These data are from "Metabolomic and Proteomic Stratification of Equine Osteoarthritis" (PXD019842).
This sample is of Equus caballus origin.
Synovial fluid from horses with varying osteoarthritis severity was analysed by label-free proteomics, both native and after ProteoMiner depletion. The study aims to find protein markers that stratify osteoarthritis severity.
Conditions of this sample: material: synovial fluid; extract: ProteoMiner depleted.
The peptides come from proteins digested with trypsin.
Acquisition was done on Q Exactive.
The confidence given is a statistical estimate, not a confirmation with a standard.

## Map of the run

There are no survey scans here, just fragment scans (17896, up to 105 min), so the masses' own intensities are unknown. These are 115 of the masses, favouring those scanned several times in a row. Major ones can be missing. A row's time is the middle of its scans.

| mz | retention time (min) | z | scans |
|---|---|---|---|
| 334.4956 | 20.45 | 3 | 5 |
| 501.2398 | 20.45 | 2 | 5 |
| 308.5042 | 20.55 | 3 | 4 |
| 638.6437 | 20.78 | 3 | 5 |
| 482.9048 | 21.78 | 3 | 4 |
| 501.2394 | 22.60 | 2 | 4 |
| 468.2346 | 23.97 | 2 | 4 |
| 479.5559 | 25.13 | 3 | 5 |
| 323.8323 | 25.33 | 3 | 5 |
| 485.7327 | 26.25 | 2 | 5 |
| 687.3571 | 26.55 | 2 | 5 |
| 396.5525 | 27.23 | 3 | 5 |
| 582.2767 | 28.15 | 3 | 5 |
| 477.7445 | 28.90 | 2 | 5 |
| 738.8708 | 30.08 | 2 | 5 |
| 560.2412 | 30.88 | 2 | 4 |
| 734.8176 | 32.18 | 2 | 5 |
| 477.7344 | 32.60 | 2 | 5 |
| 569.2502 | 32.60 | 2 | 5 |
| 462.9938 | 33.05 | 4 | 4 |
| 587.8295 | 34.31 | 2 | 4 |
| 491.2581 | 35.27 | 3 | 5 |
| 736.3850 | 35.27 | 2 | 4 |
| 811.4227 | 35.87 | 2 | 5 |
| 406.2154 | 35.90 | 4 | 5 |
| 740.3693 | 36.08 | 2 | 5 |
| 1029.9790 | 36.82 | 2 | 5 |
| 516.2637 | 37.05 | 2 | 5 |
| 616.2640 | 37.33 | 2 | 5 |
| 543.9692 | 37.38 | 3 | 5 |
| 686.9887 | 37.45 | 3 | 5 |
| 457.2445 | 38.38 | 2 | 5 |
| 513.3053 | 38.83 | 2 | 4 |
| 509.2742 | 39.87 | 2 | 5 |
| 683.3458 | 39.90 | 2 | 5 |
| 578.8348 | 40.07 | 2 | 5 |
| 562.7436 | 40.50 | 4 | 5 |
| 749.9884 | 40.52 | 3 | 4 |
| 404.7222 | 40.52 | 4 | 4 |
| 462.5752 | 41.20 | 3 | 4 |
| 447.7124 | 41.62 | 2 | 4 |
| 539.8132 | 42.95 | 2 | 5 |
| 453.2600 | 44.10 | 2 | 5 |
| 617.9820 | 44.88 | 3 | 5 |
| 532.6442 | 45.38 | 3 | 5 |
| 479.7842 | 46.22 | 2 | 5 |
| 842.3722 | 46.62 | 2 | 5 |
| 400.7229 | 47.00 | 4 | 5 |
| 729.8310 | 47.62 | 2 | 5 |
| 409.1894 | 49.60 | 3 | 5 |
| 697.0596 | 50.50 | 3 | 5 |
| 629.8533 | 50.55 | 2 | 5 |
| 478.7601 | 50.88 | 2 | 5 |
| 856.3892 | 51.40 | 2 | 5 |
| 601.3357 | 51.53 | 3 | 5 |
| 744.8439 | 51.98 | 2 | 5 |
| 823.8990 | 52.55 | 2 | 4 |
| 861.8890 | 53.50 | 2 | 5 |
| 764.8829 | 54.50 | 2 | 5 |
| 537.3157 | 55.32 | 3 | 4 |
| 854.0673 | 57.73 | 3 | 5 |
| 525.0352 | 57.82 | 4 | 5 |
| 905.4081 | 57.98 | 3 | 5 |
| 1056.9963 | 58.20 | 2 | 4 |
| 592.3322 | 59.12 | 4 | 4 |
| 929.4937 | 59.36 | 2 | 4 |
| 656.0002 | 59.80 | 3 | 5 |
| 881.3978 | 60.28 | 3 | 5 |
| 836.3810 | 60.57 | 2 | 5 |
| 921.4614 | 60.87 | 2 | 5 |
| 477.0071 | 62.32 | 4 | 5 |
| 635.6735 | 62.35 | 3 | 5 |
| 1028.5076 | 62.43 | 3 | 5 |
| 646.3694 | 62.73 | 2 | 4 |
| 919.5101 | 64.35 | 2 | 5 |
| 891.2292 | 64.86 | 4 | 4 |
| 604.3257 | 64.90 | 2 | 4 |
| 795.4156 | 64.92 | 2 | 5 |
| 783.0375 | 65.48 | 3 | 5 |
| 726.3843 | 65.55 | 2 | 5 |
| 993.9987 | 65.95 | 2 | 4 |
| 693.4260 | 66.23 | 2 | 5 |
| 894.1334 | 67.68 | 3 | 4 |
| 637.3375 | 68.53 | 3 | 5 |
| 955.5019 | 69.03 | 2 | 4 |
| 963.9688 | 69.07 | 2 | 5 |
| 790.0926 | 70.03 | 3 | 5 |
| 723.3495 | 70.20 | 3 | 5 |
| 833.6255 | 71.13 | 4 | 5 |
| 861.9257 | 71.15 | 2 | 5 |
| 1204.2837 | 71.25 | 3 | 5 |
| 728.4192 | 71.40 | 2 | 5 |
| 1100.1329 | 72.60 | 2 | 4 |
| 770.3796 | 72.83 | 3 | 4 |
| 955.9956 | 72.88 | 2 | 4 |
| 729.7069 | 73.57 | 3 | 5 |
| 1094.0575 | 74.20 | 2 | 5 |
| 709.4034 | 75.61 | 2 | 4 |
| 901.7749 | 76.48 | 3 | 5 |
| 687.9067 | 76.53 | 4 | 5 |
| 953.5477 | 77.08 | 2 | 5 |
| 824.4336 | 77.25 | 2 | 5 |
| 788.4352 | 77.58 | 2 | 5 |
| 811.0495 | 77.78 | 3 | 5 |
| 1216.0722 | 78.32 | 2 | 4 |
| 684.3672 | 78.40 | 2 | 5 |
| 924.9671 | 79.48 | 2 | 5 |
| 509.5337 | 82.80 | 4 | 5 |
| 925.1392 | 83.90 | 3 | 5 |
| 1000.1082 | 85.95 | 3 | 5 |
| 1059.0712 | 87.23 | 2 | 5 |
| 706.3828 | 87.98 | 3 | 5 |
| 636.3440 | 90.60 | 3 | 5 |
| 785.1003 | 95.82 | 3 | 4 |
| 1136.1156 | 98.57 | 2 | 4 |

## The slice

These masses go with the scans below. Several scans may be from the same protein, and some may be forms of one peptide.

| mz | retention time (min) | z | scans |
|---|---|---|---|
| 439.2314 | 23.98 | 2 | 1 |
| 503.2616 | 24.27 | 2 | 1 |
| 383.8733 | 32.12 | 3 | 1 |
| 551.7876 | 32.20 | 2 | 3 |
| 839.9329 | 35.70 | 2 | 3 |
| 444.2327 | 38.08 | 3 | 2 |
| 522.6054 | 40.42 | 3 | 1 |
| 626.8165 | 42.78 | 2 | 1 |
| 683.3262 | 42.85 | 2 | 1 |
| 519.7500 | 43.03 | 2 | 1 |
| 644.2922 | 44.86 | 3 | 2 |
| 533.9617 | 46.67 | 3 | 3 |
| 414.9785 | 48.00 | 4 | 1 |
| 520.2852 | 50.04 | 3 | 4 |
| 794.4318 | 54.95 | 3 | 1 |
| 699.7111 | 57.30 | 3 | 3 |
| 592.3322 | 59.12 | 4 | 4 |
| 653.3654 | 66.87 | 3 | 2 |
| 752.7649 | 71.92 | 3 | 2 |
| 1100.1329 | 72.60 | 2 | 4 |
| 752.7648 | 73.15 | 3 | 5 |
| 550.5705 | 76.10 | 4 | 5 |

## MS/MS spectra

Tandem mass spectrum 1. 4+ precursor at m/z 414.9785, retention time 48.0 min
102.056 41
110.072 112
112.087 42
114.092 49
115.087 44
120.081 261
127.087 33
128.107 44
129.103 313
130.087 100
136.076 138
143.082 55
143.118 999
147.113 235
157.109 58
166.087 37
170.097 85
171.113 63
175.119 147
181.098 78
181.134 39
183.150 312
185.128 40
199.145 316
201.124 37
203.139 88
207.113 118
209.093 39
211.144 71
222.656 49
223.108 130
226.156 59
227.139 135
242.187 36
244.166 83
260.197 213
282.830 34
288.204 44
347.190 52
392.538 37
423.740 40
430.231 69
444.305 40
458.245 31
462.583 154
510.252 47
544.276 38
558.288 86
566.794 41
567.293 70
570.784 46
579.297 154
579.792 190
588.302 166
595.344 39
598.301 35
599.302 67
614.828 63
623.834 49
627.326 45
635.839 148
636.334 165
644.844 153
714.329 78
Best hit: [Carbamidomethyl]-LTPLAEEMRDRLR (prob. 0.90)
From: Apolipoprotein A-I (APOA1, A0A9L0RR06)
Identified fragments: a1 (143.12), PL-CO internal (183.15), y9-NH3 2+ (579.79), y9 2+ (588.30), y10-NH3 2+ (636.33), y9-H2O 2+ (579.30), y11 3+ (462.58), y10 2+ (644.84), y10-H2O 2+ (635.84), y1 (175.12), a2 (244.17), PL internal (211.14), y10 3+ (430.23), b1 (171.11), y1-H2O (157.11), y11 4+ (347.19), y3 2+ (222.66), y2 (288.20), immonium R-NH3 (112.09), immonium E (102.06), LA internal (185.13), y3 (444.31), y6 2+ (423.74), y8-NH3 2+ (544.28), y9 3+ (392.54), y6 3+ (282.83)

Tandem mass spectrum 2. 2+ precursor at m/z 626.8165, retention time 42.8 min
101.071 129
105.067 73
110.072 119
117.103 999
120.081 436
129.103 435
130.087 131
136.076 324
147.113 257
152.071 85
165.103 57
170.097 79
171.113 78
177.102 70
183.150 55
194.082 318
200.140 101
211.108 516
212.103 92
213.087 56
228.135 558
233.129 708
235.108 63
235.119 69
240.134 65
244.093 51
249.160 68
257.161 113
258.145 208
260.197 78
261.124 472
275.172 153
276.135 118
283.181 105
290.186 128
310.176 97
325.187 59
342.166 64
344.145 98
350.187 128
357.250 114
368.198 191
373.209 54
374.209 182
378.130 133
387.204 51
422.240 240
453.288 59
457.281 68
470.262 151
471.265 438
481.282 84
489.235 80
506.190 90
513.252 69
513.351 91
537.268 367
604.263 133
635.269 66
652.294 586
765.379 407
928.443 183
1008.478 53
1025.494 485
Best hit: VQPYLDDFQK (prob. 0.99)
From: Apolipoprotein A-I (APOA1, A0A9L0RR06)
Identified fragments: PY-CO internal (233.13), y5 (652.29), b2 (228.14), b2-NH3 (211.11), y8 (1025.49), PY internal (261.12), immonium F (120.08), y1-H2O (129.10), y6 (765.38), y4 (537.27), immonium Y (136.08), y1 (147.11), y3 (422.24), y2-NH3 (258.15), y7 (928.44), PYL internal (374.21), y2 (275.17), PYLDD internal (604.26), DDF internal (378.13), y1-NH3 (130.09), immonium Q (101.07), FQ internal (276.14), y2-H2O (257.16), a2 (200.14), LDD internal (344.15), DDFQ internal (506.19), PYLD internal (489.24), y8 2+ (513.25), y5-NH3 (635.27), b3 (325.19), y8-NH3 (1008.48)

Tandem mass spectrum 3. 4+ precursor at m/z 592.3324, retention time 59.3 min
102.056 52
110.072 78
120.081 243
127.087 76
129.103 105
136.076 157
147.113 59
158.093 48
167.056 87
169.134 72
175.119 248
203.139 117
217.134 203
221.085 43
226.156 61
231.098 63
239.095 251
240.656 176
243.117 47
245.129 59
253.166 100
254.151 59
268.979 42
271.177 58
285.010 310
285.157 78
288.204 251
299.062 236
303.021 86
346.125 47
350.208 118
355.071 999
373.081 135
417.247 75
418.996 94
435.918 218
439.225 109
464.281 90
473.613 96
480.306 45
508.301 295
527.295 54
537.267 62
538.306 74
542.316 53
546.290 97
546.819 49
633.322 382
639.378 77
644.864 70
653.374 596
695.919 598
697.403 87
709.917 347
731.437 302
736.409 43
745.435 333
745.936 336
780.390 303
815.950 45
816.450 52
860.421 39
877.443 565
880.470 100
Best hit: LRTHVESLRVNLAPFSEELR (prob. 0.99)
From: Apolipoprotein A-I (APOA1, A0A9L0RR06)
Identified fragments: b11 2+ (653.37), y7 (877.44), y5 (633.32), b12 2+ (709.92), b13 2+ isotope (745.94), b13 2+ (745.44), y6 (780.39), b4 (508.30), y2 (288.20), y1 (175.12), immonium F (120.08), b11 3+ (435.92), PF-CO internal (217.13), y7 2+ (439.23), y15 2+ (880.47), b2-NH3 (253.17), y4 (546.29), b12 3+ (473.61), immonium H (110.07), b2-NH3 2+ (127.09), y3 (417.25), b9-NH3 2+ (538.31), b11-NH3 2+ (644.86), PF internal (245.13), y2-NH3 (271.18), y14 2+ isotope (816.45), immonium E (102.06), b9 2+ (546.82), y1-NH3 (158.09), SEE internal (346.13), y14 2+ (815.95), a4 (480.31), b6 (736.41), y7-NH3 (860.42)

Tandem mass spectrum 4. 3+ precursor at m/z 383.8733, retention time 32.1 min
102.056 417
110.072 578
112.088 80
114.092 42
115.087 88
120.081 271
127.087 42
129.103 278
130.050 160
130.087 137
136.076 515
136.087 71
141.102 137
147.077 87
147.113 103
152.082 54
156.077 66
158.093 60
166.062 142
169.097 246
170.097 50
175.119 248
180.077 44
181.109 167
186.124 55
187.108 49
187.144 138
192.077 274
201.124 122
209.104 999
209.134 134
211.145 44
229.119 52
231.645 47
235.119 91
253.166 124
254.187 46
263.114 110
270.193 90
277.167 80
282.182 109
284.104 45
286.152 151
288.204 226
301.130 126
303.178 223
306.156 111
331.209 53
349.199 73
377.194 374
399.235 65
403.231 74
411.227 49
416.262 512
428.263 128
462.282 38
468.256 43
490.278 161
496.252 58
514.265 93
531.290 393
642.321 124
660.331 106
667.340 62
Best hit: AHPALEDLRQ (prob. 0.99)
From: Apolipoprotein A-I (APOA1, A0A9L0RR06)
Identified fragments: b2 (209.10), immonium H (110.07), y3 (416.26), immonium E (102.06), y4 (531.29), b4 (377.19), PA internal (169.10), y2 (303.18), a2 (181.11), b5 (490.28), y1-NH3 (130.05), y2-NH3 (286.15), PA-CO internal (141.10), y5-H2O (642.32), DL-CO internal (201.12), b3 (306.16), PAL internal (282.18), y5 (660.33), y4-NH3 (514.27), HP internal (235.12), LR internal (270.19), y1 (147.08), immonium R-NH3 (112.09), a4 (349.20), y3-NH3 (399.24), DL internal (229.12), PALE internal (411.23), a5 (462.28)

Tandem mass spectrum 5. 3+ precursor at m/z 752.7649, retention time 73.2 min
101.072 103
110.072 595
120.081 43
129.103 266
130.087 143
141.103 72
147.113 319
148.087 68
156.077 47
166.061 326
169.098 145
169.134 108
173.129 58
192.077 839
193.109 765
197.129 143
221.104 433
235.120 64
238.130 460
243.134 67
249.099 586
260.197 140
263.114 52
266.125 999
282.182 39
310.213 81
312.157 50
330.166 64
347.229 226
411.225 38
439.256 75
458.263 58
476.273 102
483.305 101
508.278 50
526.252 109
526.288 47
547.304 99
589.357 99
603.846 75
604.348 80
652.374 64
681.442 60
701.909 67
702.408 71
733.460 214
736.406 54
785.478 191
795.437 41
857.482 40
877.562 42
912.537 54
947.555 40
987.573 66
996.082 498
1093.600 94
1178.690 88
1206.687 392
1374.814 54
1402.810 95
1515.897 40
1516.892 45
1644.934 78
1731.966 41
Best hit: AH[Carbamidomethyl]PALEDLRQGLLPVLESLK (prob. 0.55); else [Carbamidomethyl]-AHPALEDLRQGLLPVLESLK (prob. 0.15)
The site of the modification is ambiguous.
From: Apolipoprotein A-I (APOA1, A0A9L0RR06), if the peptide is right
Identified fragments (top candidate): b2 (266.13), immonium H (110.07), y18 2+ (996.08), a2 (238.13), y1 (147.11), y1-H2O (129.10), y3 (347.23), y13 2+ (733.46), y7 (785.48), PA internal (169.10), y1-NH3 (130.09), PV internal (197.13), y2 (260.20), PALED internal (526.25), PV-CO internal (169.13), immonium Q (101.07), y4 (476.27), b5 (547.30), y5 (589.36), LPV internal (310.21), PVLE internal (439.26), PA-CO internal (141.10), LE internal (243.13), y18-NH3 2+ (987.57), LES internal (330.17), y4-H2O (458.26), b13 2+ (736.41), LES-H2O internal (312.16), PVLES internal (526.29), y17 2+ (947.56), PAL internal (282.18), PALE internal (411.23)

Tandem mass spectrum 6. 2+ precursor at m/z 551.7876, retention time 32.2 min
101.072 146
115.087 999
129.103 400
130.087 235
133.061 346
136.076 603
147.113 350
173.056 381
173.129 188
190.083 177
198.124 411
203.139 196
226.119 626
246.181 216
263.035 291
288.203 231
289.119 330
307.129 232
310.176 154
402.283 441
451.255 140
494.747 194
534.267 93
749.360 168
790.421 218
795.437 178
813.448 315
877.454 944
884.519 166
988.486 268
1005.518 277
Best hit: PQSSWDRVK (prob. 0.99)
From: Apolipoprotein A-I (APOA1, A0A9L0RR06)
Identified fragments: y7 (877.45), b2 (226.12), y3 (402.28), a2 (198.12), y1-H2O (129.10), y1 (147.11), y8 (1005.52), y8-NH3 (988.49), y1-NH3 (130.09), y6 (790.42), y2 (246.18), y8-NH3 2+ (494.75), immonium Q (101.07)

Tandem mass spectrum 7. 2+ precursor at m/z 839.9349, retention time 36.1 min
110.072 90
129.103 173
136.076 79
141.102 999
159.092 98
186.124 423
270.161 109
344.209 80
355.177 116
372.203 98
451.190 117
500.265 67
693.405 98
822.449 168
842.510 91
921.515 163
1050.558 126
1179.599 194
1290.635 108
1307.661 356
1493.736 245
Best hit: [Carbamidomethyl]-KWQEEVEVYRQK (prob. 0.90)
From: Apolipoprotein A-I (APOA1, A0A9L0RR06)
Identified fragments: b1 (186.12), y10 (1307.66), y11 (1493.74), y9 (1179.60), y1-H2O (129.10), y6 (822.45), y7 (921.52), y8 (1050.56), b2-NH3 (355.18), y10-NH3 (1290.64), b2 (372.20), immonium W (159.09), y5 (693.41), a2 (344.21), immonium Y (136.08), b3 (500.27)

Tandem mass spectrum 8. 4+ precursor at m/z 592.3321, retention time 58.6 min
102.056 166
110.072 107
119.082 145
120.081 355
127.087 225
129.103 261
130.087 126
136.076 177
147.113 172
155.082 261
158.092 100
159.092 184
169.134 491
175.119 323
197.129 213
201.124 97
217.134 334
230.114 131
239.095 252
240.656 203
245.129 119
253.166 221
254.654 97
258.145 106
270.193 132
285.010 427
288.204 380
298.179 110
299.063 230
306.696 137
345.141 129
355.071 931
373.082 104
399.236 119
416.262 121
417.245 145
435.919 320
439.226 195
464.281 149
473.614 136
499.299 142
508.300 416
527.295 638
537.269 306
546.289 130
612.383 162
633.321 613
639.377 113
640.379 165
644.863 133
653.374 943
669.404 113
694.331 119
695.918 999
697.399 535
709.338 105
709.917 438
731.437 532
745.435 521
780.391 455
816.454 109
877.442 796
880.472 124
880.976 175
Same precursor as scan 3. Shared peaks include that scan's y2, y3, y4, y5, y6, y7, y7 2+ and y15 2+.
Best hit: LRTHVESLRVNLAPFSEELR (prob. 0.99)
From: Apolipoprotein A-I (APOA1, A0A9L0RR06)
Identified fragments: b11 2+ (653.37), y7 (877.44), y5 (633.32), b13 2+ (745.44), y6 (780.39), b12 2+ (709.92), b4 (508.30), y2 (288.20), immonium F (120.08), PF-CO internal (217.13), y1 (175.12), b11 3+ (435.92), b2-NH3 2+ (127.09), b2-NH3 (253.17), y7 2+ (439.23), y15 2+ isotope (880.98), immonium E (102.06), y3 (417.25), b12 3+ (473.61), b11-NH3 2+ (644.86), b2 (270.19), y4 (546.29), y15 2+ (880.47), PF internal (245.13), y3-H2O (399.24), immonium H (110.07), y1-NH3 (158.09), b4 2+ (254.65), SL internal (201.12)

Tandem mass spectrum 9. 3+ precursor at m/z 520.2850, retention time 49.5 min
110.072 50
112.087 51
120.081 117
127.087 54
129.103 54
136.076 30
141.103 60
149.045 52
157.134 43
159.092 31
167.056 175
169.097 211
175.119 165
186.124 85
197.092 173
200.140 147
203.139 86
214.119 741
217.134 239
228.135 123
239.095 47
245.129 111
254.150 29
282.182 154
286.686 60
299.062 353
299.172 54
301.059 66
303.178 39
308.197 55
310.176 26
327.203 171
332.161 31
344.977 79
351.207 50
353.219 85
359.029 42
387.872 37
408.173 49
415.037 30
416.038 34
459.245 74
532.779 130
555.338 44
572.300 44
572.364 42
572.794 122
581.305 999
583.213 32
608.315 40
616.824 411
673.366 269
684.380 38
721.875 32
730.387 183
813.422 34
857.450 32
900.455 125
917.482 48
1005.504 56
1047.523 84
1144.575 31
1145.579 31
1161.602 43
Best hit: VNLAPFSEELRQR (prob. 0.99)
From: Apolipoprotein A-I (APOA1, A0A9L0RR06)
Identified fragments: y9 2+ (581.31), b2 (214.12), y10 2+ (616.82), y11 2+ (673.37), PF-CO internal (217.13), AP internal (169.10), y12 2+ (730.39), b2-NH3 (197.09), b3 (327.20), y1 (175.12), LAP internal (282.18), NL-CO internal (200.14), y8 2+ (532.78), y7-NH3 (900.46), NL internal (228.14), y9-NH3 2+ (572.79), immonium F (120.08), PF internal (245.13), a2 (186.12), y8-NH3 (1047.52), y7 2+ (459.25), y4 2+ (286.69), AP-CO internal (141.10), NLA internal (299.17), immonium R-NH3 (112.09), y5 2+ (351.21), y7 (917.48), y9-H2O 2+ (572.30), y4-NH3 (555.34), y9 (1161.60), y4 (572.36), y10-NH3 2+ (608.32), y2 (303.18), y5-NH3 (684.38), y6-NH3 (813.42), y12-NH3 2+ (721.88), y9-NH3 isotope (1145.58), y9-NH3 (1144.58), PFS internal (332.16), b3-NH3 (310.18)

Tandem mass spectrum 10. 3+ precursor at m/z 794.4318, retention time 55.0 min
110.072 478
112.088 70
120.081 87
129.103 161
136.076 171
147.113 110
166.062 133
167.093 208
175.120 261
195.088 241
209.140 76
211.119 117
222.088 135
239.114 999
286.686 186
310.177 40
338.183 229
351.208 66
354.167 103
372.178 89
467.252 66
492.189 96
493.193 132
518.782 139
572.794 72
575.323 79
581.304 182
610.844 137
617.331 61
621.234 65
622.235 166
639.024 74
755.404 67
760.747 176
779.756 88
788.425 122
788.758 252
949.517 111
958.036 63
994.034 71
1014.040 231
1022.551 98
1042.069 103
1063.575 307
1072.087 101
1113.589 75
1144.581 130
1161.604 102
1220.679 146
Compared with scan 9, the neutral mass is about 822.44 Da heavier. The peaks in common include that scan's y1, y4 2+, y5 2+, y9 and y9 2+.
Best hit: THVESLRVNLAPFSEELRQR (prob. 0.90)
From: Apolipoprotein A-I (APOA1, A0A9L0RR06)
Identified fragments: b2 (239.11), immonium H (110.07), y18-NH3 2+ (1063.58), y1 (175.12), precursor-NH3 3+ (788.76), y17-NH3 2+ (1014.04), b3 (338.18), y4 2+ (286.69), y9 2+ (581.30), y19 3+ (760.75), b11 (1220.68), b9 2+ (518.78), b11 2+ (610.84), FSEE internal (493.19), y9-NH3 (1144.58), precursor-H2O 3+ (788.43), a2 (211.12), y16-NH3 2+ (949.52), EEL-H2O internal (354.17), y9 (1161.60), y18 2+ (1072.09), y17 2+ (1022.55), EEL internal (372.18), immonium F (120.08), b10 2+ (575.32), y9-NH3 2+ (572.79), immonium R-NH3 (112.09), y5 2+ (351.21), y16 2+ (958.04)

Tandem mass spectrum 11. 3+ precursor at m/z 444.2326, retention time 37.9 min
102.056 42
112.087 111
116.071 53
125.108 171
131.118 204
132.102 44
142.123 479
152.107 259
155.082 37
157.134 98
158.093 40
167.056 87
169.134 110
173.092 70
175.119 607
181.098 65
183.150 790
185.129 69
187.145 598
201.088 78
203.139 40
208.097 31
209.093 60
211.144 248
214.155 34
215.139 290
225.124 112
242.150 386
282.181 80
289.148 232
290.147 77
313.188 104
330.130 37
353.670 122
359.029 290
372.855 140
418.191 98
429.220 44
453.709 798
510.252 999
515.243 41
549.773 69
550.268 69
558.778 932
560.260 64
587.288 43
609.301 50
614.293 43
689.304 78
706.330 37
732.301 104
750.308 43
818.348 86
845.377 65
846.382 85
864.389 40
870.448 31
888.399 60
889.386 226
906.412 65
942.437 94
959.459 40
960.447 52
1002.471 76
Best hit: LTPLAEEMRDR (prob. 0.99)
From: Apolipoprotein A-I (APOA1, A0A9L0RR06)
Identified fragments: y8 2+ (510.25), y9 2+ (558.78), y7 2+ (453.71), PL-CO internal (183.15), y1 (175.12), a2 (187.15), b2 (215.14), PL internal (211.14), y4 2+ (289.15), y7-NH3 (889.39), y9 3+ (372.86), y5 2+ (353.67), immonium R-NH3 (112.09), y6 2+ (418.19), LA-CO internal (157.13), y6-NH3 (818.35), PLA internal (282.18), y5-NH3 (689.30), AE internal (201.09), y2 (290.15), y8-NH3 (1002.47), AE-CO internal (173.09), y9-NH3 2+ (550.27), LA internal (185.13), y9-H2O 2+ (549.77), y7 (906.41), y4-NH3 (560.26), y7-H2O (888.40), y10 2+ (609.30), y3-NH3 (429.22), immonium E (102.06), y1-NH3 (158.09), AEE internal (330.13), y5 (706.33)

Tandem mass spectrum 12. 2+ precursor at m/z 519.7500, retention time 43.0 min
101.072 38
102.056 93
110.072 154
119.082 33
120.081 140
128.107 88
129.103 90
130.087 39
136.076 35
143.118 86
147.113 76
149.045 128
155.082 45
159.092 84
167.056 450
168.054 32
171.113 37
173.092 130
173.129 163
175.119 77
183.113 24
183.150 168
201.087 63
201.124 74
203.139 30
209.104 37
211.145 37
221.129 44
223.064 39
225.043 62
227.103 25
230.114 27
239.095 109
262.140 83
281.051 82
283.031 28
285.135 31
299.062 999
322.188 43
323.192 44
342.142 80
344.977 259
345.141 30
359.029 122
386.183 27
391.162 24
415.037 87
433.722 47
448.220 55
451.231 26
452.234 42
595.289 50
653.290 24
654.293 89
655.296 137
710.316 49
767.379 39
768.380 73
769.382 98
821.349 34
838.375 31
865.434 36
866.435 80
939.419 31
Best hit: VTQDFWDK (prob. 0.98)
From: Apolipoprotein A-I (APOA1, A0A9L0RR06)
Identified fragments: a2 (173.13), immonium F (120.08), y1-H2O (129.10), immonium W (159.09), y2 (262.14), y1 (147.11), b2 (201.12), y3 (448.22), y4 (595.29), y5 (710.32), y1-NH3 (130.09), immonium Q (101.07), y6-NH3 (821.35), y7 (939.42), y6 (838.38), b2-H2O (183.11)

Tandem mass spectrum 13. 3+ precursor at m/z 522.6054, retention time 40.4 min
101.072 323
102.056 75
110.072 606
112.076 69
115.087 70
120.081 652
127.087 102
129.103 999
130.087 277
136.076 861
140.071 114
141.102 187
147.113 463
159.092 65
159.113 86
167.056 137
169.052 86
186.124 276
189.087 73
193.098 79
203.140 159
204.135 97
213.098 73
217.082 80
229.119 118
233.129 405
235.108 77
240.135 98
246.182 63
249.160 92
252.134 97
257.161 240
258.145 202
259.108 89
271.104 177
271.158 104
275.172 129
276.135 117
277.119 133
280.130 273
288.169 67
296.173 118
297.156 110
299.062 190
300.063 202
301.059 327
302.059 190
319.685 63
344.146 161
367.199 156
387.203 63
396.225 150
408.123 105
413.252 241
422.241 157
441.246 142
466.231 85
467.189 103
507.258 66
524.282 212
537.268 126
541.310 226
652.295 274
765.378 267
Compared with scan 2, this peptide measures about 313.18 Da heavier. Shared peaks include that scan's y1, y2, y3, y4, y5 and y6. Moved by the same mass: that scan's b2 to 541.31 (b4 here).
Best hit: [Carbamidomethyl]-QKVQPYLDDFQK (prob. 0.75)
From: Apolipoprotein A-I (APOA1, A0A9L0RR06), if the peptide is right
Identified fragments: y1-H2O (129.10), immonium Y (136.08), immonium F (120.08), y1 (147.11), immonium Q (101.07), y1-NH3 (130.09), y5 (652.30), y6 (765.38), b3 (413.25), y2-H2O (257.16), b4 (541.31), b4-NH3 (524.28), y2-NH3 (258.15), LDD internal (344.15), y3 (422.24), b3-NH3 (396.23), y2 (275.17), y4 (537.27), b2-H2O (296.17), b2-NH3 (297.16), b4 2+ (271.16), b5 2+ (319.69)

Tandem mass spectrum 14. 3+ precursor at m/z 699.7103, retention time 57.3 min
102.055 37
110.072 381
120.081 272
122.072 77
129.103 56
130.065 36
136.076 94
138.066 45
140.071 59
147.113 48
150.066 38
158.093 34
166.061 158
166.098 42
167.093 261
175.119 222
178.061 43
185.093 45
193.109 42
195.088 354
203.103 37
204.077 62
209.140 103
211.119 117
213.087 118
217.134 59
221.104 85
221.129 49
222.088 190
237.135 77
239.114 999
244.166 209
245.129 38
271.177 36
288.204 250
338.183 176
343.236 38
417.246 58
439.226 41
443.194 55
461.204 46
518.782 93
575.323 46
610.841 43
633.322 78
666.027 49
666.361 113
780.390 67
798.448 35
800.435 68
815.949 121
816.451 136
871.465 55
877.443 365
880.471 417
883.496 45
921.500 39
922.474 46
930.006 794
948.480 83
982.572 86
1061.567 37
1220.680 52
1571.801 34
Compared with scan 8, this peptide measures about 269.19 Da lighter. Recurring here: that scan's y1, y2, y3, y5, y6, y7, y7 2+ and y15 2+. Shifted by that mass, divided by the ion's charge: that scan's b4 to 239.11 (b2 here), b11 2+ to 518.78 (b9 2+ here), b12 2+ to 575.32 (b10 2+ here), b13 2+ to 610.84 (b11 2+ here).
Best hit: THVESLRVNLAPFSEELR (prob. 0.99)
From: Apolipoprotein A-I (APOA1, A0A9L0RR06)
Identified fragments: b2 (239.11), y16 2+ (930.01), y15 2+ (880.47), immonium H (110.07), y7 (877.44), immonium F (120.08), y2 (288.20), y1 (175.12), b3 (338.18), y14 2+ isotope (816.45), y14 2+ (815.95), a2 (211.12), y17 3+ isotope (666.36), HV-CO internal (209.14), b9 2+ (518.78), b2-H2O (221.10), y8 (948.48), y5 (633.32), HV internal (237.14), y6 (780.39), PF-CO internal (217.13), y3 (417.25), y15-H2O 2+ (871.47), b11 (1220.68), y17 3+ (666.03), PFSE internal (461.20), b10 2+ (575.32), b11 2+ (610.84), y7 2+ (439.23), y16-NH3 2+ (921.50), PF internal (245.13), immonium E (102.06), y9 (1061.57), y2-NH3 (271.18), y1-NH3 (158.09)

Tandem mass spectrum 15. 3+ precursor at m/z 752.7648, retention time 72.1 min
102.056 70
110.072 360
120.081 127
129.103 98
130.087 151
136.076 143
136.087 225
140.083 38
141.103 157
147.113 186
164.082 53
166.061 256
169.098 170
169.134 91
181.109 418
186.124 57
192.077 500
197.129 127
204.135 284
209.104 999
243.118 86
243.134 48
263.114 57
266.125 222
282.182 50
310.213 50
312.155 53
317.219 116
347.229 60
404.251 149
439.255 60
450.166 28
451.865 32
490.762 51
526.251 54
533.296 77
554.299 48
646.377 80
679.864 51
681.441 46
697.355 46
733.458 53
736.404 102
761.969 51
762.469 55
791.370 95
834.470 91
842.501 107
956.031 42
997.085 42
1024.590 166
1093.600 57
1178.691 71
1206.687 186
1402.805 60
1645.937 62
Best hit: AHPALE[Carbamidomethyl]DLRQGLLPVLESLK (prob. 0.20); else AHPALED[Carbamidomethyl]LRQGLLPVLESLK (prob. 0.10); else AHPALEDLRQGLLPVLE[Carbamidomethyl]SLK (prob. 0.05)
The site of the modification is ambiguous.
From: Apolipoprotein A-I (APOA1, A0A9L0RR06), if the peptide is right
Identified fragments (top candidate): b2 (209.10), a2 (181.11), immonium H (110.07), y1 (147.11), y18 2+ (1024.59), y1-NH3 (130.09), b13 2+ (736.40), y1-H2O (129.10), b7 (791.37), b15 2+ (834.47), immonium E (102.06), PVLE internal (439.26), y3 (347.23), y13 2+ (733.46), b12 2+ (679.86), PAL internal (282.18), LPV internal (310.21)

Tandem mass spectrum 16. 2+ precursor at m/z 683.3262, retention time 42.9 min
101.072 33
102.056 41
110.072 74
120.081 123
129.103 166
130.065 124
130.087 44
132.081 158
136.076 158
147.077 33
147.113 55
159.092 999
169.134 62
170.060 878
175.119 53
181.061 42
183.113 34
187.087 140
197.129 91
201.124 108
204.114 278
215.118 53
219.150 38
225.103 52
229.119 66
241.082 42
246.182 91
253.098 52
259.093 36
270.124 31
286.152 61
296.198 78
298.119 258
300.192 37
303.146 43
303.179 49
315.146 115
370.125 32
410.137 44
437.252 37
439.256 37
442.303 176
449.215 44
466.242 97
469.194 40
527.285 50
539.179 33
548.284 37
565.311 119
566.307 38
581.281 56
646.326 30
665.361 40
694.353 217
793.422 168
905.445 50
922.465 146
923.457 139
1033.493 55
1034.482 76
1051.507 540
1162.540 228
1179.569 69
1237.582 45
Best hit: WQEEVEVYRQ (prob. 0.99)
From: Apolipoprotein A-I (APOA1, A0A9L0RR06)
Identified fragments: immonium W (159.09), y8 (1051.51), b2-NH3 (298.12), y9-NH3 (1162.54), y5 (694.35), y6 (793.42), immonium Y (136.08), y7 (922.47), y4 (565.31), b2 (315.15), EV-CO internal (201.12), y3 (466.24), y8-NH3 (1034.48), y9 (1179.57), EV internal (229.12), y2-NH3 (286.15), y9-H2O 2+ (581.28), y8-H2O (1033.49), y7-NH3 (905.45), y2 (303.18), y3-NH3 (449.22), EE-H2O internal (241.08), immonium E (102.06), y4-NH3 (548.28), EE internal (259.09), y1 (147.08), immonium Q (101.07)

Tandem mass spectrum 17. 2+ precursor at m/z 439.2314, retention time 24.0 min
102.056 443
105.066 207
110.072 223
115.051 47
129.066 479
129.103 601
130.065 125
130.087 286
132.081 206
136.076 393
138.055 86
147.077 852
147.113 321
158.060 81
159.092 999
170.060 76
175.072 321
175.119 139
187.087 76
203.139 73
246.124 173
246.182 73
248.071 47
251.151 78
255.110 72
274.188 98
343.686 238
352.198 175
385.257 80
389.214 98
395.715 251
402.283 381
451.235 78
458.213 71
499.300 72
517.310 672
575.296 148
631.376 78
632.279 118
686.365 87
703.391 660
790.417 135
Relative to scan 6, this peptide measures about 225.11 Da lighter. Shared peaks include that scan's y1, y2, y3 and y6.
Best hit: SSWDRVK (prob. 0.99)
From: Apolipoprotein A-I (APOA1, A0A9L0RR06)
Identified fragments: immonium W (159.09), a2 (147.08), y4 (517.31), y5 (703.39), y1-H2O (129.10), y3 (402.28), y1 (147.11), b2 (175.07), y1-NH3 (130.09), y6 2+ (395.72), y5-NH3 2+ (343.69), y5 2+ (352.20), y6 (790.42), b5 (632.28), y5-NH3 (686.37), y3-NH3 (385.26), y2 (246.18), y4-H2O (499.30), WDR internal (458.21)

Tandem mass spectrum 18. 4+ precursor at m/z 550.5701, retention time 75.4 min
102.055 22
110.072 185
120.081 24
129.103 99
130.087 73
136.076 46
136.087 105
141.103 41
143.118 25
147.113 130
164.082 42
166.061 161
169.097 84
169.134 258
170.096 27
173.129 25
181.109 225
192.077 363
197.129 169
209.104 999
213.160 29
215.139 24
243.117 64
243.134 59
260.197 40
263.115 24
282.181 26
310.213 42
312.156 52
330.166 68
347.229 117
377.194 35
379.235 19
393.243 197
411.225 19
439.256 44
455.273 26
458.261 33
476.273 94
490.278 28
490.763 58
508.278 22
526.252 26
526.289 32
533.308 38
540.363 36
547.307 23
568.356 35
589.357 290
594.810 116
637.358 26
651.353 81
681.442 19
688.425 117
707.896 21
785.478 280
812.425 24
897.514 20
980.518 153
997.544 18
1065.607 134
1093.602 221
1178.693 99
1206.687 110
Compared with scan 4, this peptide measures about 1049.65 Da heavier. The peaks in common include scan 4's b2, b4 and b5.
Best hit: AHPALEDLRQGLLPVLESLK (prob. 0.99)
From: Apolipoprotein A-I (APOA1, A0A9L0RR06)
Identified fragments: b2 (209.10), y5 (589.36), y7 (785.48), PV-CO internal (169.13), a2 (181.11), y7 2+ (393.24), immonium H (110.07), PV internal (197.13), y1 (147.11), y6 (688.43), y3 (347.23), b11 2+ (594.81), y1-H2O (129.10), y4 (476.27), PA internal (169.10), b12 2+ (651.35), y1-NH3 (130.09), LES internal (330.17), LE internal (243.13), LES-H2O internal (312.16), PVLE internal (439.26), LPV internal (310.21), PA-CO internal (141.10), y2 (260.20), b4 (377.19), y4-H2O (458.26), PVLES internal (526.29), VL internal (213.16), b5 (490.28), PAL internal (282.18), PALED internal (526.25), LRQG internal (455.27), LE-CO internal (215.14), immonium E (102.06), b13 2+ (707.90), PALE internal (411.23)

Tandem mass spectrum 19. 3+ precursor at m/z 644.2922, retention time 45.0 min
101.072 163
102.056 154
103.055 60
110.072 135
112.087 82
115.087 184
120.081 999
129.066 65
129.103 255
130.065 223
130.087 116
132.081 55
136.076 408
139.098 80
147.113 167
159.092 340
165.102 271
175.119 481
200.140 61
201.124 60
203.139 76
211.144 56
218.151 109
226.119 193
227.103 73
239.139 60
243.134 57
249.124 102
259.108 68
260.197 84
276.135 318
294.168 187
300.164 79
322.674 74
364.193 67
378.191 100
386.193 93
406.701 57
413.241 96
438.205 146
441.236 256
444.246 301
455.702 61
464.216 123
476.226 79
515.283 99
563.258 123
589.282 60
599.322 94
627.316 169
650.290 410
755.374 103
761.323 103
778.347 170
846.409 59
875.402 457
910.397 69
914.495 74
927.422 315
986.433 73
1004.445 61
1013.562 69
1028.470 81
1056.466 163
Best hit: RHFWQGDEPQSSWDR (prob. 0.99)
From: Apolipoprotein A-I (APOA1, A0A9L0RR06)
Identified fragments: immonium F (120.08), y1 (175.12), y7 (875.40), y5 (650.29), immonium W (159.09), b7 (927.42), b3 (441.24), PQ internal (226.12), b2 (294.17), y6 (778.35), b4 (627.32), immonium Q (101.07), b8 (1056.47), immonium E (102.06), y7 2+ (438.21), immonium H (110.07), b7 2+ (464.22), y4 (563.26), y6-NH3 (761.32), b5 (755.37), b5 2+ (378.19), a3 (413.24), a4 (599.32), immonium R-NH3 (112.09), a8 (1028.47), y3 (476.23), EP internal (227.10), y8-H2O (986.43), b7-NH3 (910.40), y8 (1004.45), b7-NH3 2+ (455.70), b6 2+ (406.70)

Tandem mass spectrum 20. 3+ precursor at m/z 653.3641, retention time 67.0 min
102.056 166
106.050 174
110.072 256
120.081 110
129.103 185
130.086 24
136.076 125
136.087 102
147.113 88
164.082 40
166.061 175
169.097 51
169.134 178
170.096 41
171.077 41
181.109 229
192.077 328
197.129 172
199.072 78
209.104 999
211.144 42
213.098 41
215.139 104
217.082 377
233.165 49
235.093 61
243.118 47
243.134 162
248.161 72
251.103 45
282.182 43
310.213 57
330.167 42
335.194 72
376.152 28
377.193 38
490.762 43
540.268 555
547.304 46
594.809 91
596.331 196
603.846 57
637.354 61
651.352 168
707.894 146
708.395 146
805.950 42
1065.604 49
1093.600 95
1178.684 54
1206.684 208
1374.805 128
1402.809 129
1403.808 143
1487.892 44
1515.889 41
Compared with scan 18, the neutral mass is about 241.18 Da lighter. Recurring here: scan 18's b2, b4, b11 2+, b12 2+ and b13 2+. Moved by the same mass: scan 18's y3 to 106.05 (y1 here), y4 to 235.09 (y2 here).
Best hit: AHPALEDLRQGLLPVLES (prob. 0.90)
From: Apolipoprotein A-I (APOA1, A0A9L0RR06)
Identified fragments: b2 (209.10), y2-H2O (217.08), immonium H (110.07), a2 (181.11), y1 (106.05), b12 2+ (651.35), immonium E (102.06), b13 2+ (707.89), b13 2+ isotope (708.40), b11 2+ (594.81), y2 (235.09), LPV internal (310.21), PAL internal (282.18), y3-H2O (330.17), b15 2+ (805.95), b4 (377.19)

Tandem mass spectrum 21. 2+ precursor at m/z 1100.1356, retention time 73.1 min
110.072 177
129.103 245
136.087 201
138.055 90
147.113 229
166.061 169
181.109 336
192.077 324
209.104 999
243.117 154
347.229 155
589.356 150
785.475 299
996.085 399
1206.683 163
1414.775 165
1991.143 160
Same neutral mass as scan 18, at another charge, but 2 min earlier. Shared peaks include that scan's b2, y1, y3, y5 and y7.
Best hit: AHPALEDLRQGLLPVLESLK (prob. 0.90)
From: Apolipoprotein A-I (APOA1, A0A9L0RR06)
Identified fragments: b2 (209.10), y18 2+ (996.09), a2 (181.11), y7 (785.48), y1-H2O (129.10), y1 (147.11), immonium H (110.07), b13 (1414.78), y18 (1991.14), y3 (347.23), y5 (589.36)

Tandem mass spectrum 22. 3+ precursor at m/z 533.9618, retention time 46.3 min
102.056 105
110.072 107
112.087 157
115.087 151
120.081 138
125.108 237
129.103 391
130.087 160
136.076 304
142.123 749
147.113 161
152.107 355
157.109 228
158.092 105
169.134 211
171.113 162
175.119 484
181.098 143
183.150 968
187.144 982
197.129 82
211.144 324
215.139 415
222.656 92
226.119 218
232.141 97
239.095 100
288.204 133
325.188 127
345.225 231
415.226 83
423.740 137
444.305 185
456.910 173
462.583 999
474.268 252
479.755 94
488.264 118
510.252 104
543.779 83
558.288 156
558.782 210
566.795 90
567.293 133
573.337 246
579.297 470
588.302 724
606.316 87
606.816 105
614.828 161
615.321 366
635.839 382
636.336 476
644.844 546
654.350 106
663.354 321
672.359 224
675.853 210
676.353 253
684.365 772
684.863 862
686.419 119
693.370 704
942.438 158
Compared with scan 1, this peptide measures about 57.02 Da lighter. Recurring here: that scan's y1, y2, y3, y3 2+, y6 2+, y9 2+, y10 2+ and y11 3+.
Best hit: LTPLAEEMRDRLR (prob. 0.99)
From: Apolipoprotein A-I (APOA1, A0A9L0RR06)
Identified fragments: y11 3+ (462.58), a2 (187.14), PL-CO internal (183.15), y11-NH3 2+ (684.86), y11-H2O 2+ (684.37), y9 2+ (588.30), y11 2+ (693.37), y10 2+ (644.84), y1 (175.12), y10-NH3 2+ (636.34), y9-H2O 2+ (579.30), b2 (215.14), y10-H2O 2+ (635.84), PL internal (211.14), y1-H2O (157.11), y3 (444.31), immonium R-NH3 (112.09), y6 2+ (423.74), y2 (288.20), y7 2+ (488.26), y1-NH3 (158.09), immonium E (102.06), y3 2+ (222.66), y6-NH3 2+ (415.23), y8-H2O 2+ (543.78), b2-H2O (197.13)
Probable second peptide in the scan: KAPQVSTPTLVEIGR, charge 3, m/z 532.64; its peaks: y2 (232.14), y3 (345.23), y4 (474.27), y5 (573.34), y6 (686.42)

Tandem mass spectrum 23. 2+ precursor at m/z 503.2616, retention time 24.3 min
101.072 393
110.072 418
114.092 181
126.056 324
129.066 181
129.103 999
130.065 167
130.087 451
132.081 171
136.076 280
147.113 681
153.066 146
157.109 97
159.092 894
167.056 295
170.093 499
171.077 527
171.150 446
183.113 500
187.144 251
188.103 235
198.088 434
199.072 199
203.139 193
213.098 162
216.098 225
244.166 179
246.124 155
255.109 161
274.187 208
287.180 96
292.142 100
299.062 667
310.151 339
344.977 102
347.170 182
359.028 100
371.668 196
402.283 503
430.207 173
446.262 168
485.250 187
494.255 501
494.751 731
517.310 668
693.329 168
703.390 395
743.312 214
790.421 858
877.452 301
Against scan 6, this peptide measures about 97.05 Da lighter. Shared peaks include that scan's y1, y3, y6 and y7.
Best hit: QSSWDRVK (prob. 0.99)
From: Apolipoprotein A-I (APOA1, A0A9L0RR06)
Identified fragments: y1-H2O (129.10), immonium W (159.09), y6 (790.42), precursor-NH3 2+ (494.75), y1 (147.11), y4 (517.31), y3 (402.28), precursor-H2O 2+ (494.26), y1-NH3 (130.09), b2-H2O (198.09), y5 (703.39), a1 (101.07), y7 (877.45), a2 (188.10), b2 (216.10), b6-NH3 (743.31), b2-NH3 (199.07), b6-H2O 2+ (371.67), b7 2+ (430.21)

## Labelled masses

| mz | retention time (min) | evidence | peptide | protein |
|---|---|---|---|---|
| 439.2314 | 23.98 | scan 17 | SSWDRVK | APOA1 |
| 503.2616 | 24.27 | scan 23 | QSSWDRVK | APOA1 |
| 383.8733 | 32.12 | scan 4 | AHPALEDLRQ | APOA1 |
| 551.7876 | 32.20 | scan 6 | PQSSWDRVK | APOA1 |
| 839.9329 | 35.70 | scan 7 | [Carbamidomethyl]-KWQEEVEVYRQK | APOA1 |
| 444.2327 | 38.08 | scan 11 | LTPLAEEMRDR | APOA1 |
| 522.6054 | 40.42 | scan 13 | [Carbamidomethyl]-QKVQPYLDDFQK (uncertain) | APOA1, if the peptide is right |
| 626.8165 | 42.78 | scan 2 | VQPYLDDFQK | APOA1 |
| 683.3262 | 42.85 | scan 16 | WQEEVEVYRQ | APOA1 |
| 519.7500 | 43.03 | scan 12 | VTQDFWDK | APOA1 |
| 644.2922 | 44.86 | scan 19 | RHFWQGDEPQSSWDR | APOA1 |
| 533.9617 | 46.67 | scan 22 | LTPLAEEMRDRLR | APOA1 |
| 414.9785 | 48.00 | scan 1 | [Carbamidomethyl]-LTPLAEEMRDRLR | APOA1 |
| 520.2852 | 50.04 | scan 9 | VNLAPFSEELRQR | APOA1 |
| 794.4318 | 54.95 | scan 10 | THVESLRVNLAPFSEELRQR | APOA1 |
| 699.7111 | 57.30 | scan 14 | THVESLRVNLAPFSEELR | APOA1 |
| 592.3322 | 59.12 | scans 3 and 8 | LRTHVESLRVNLAPFSEELR | APOA1 |
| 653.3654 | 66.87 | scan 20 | AHPALEDLRQGLLPVLES | APOA1 |
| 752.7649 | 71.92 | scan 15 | AHPALE[Carbamidomethyl]DLRQGLLPVLESLK (only a guess) | APOA1, if the peptide is right |
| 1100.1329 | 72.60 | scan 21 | AHPALEDLRQGLLPVLESLK | APOA1 |
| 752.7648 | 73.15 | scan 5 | AH[Carbamidomethyl]PALEDLRQGLLPVLESLK (uncertain) | APOA1, if the peptide is right |
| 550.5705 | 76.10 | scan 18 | AHPALEDLRQGLLPVLESLK | APOA1 |

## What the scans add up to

- Scans 1, 2, 3, 4, 6, 7, 8, 9, 10, 11, 12, 14, 16, 17, 18, 19, 20, 21, 22 and 23: 17 peptides of Apolipoprotein A-I (APOA1, A0A9L0RR06). These scans cover residues 19-35, 90-97, 120-141, 149-181 and 215-234 of its 251 residues. Scans 5, 13 and 15 may belong here too.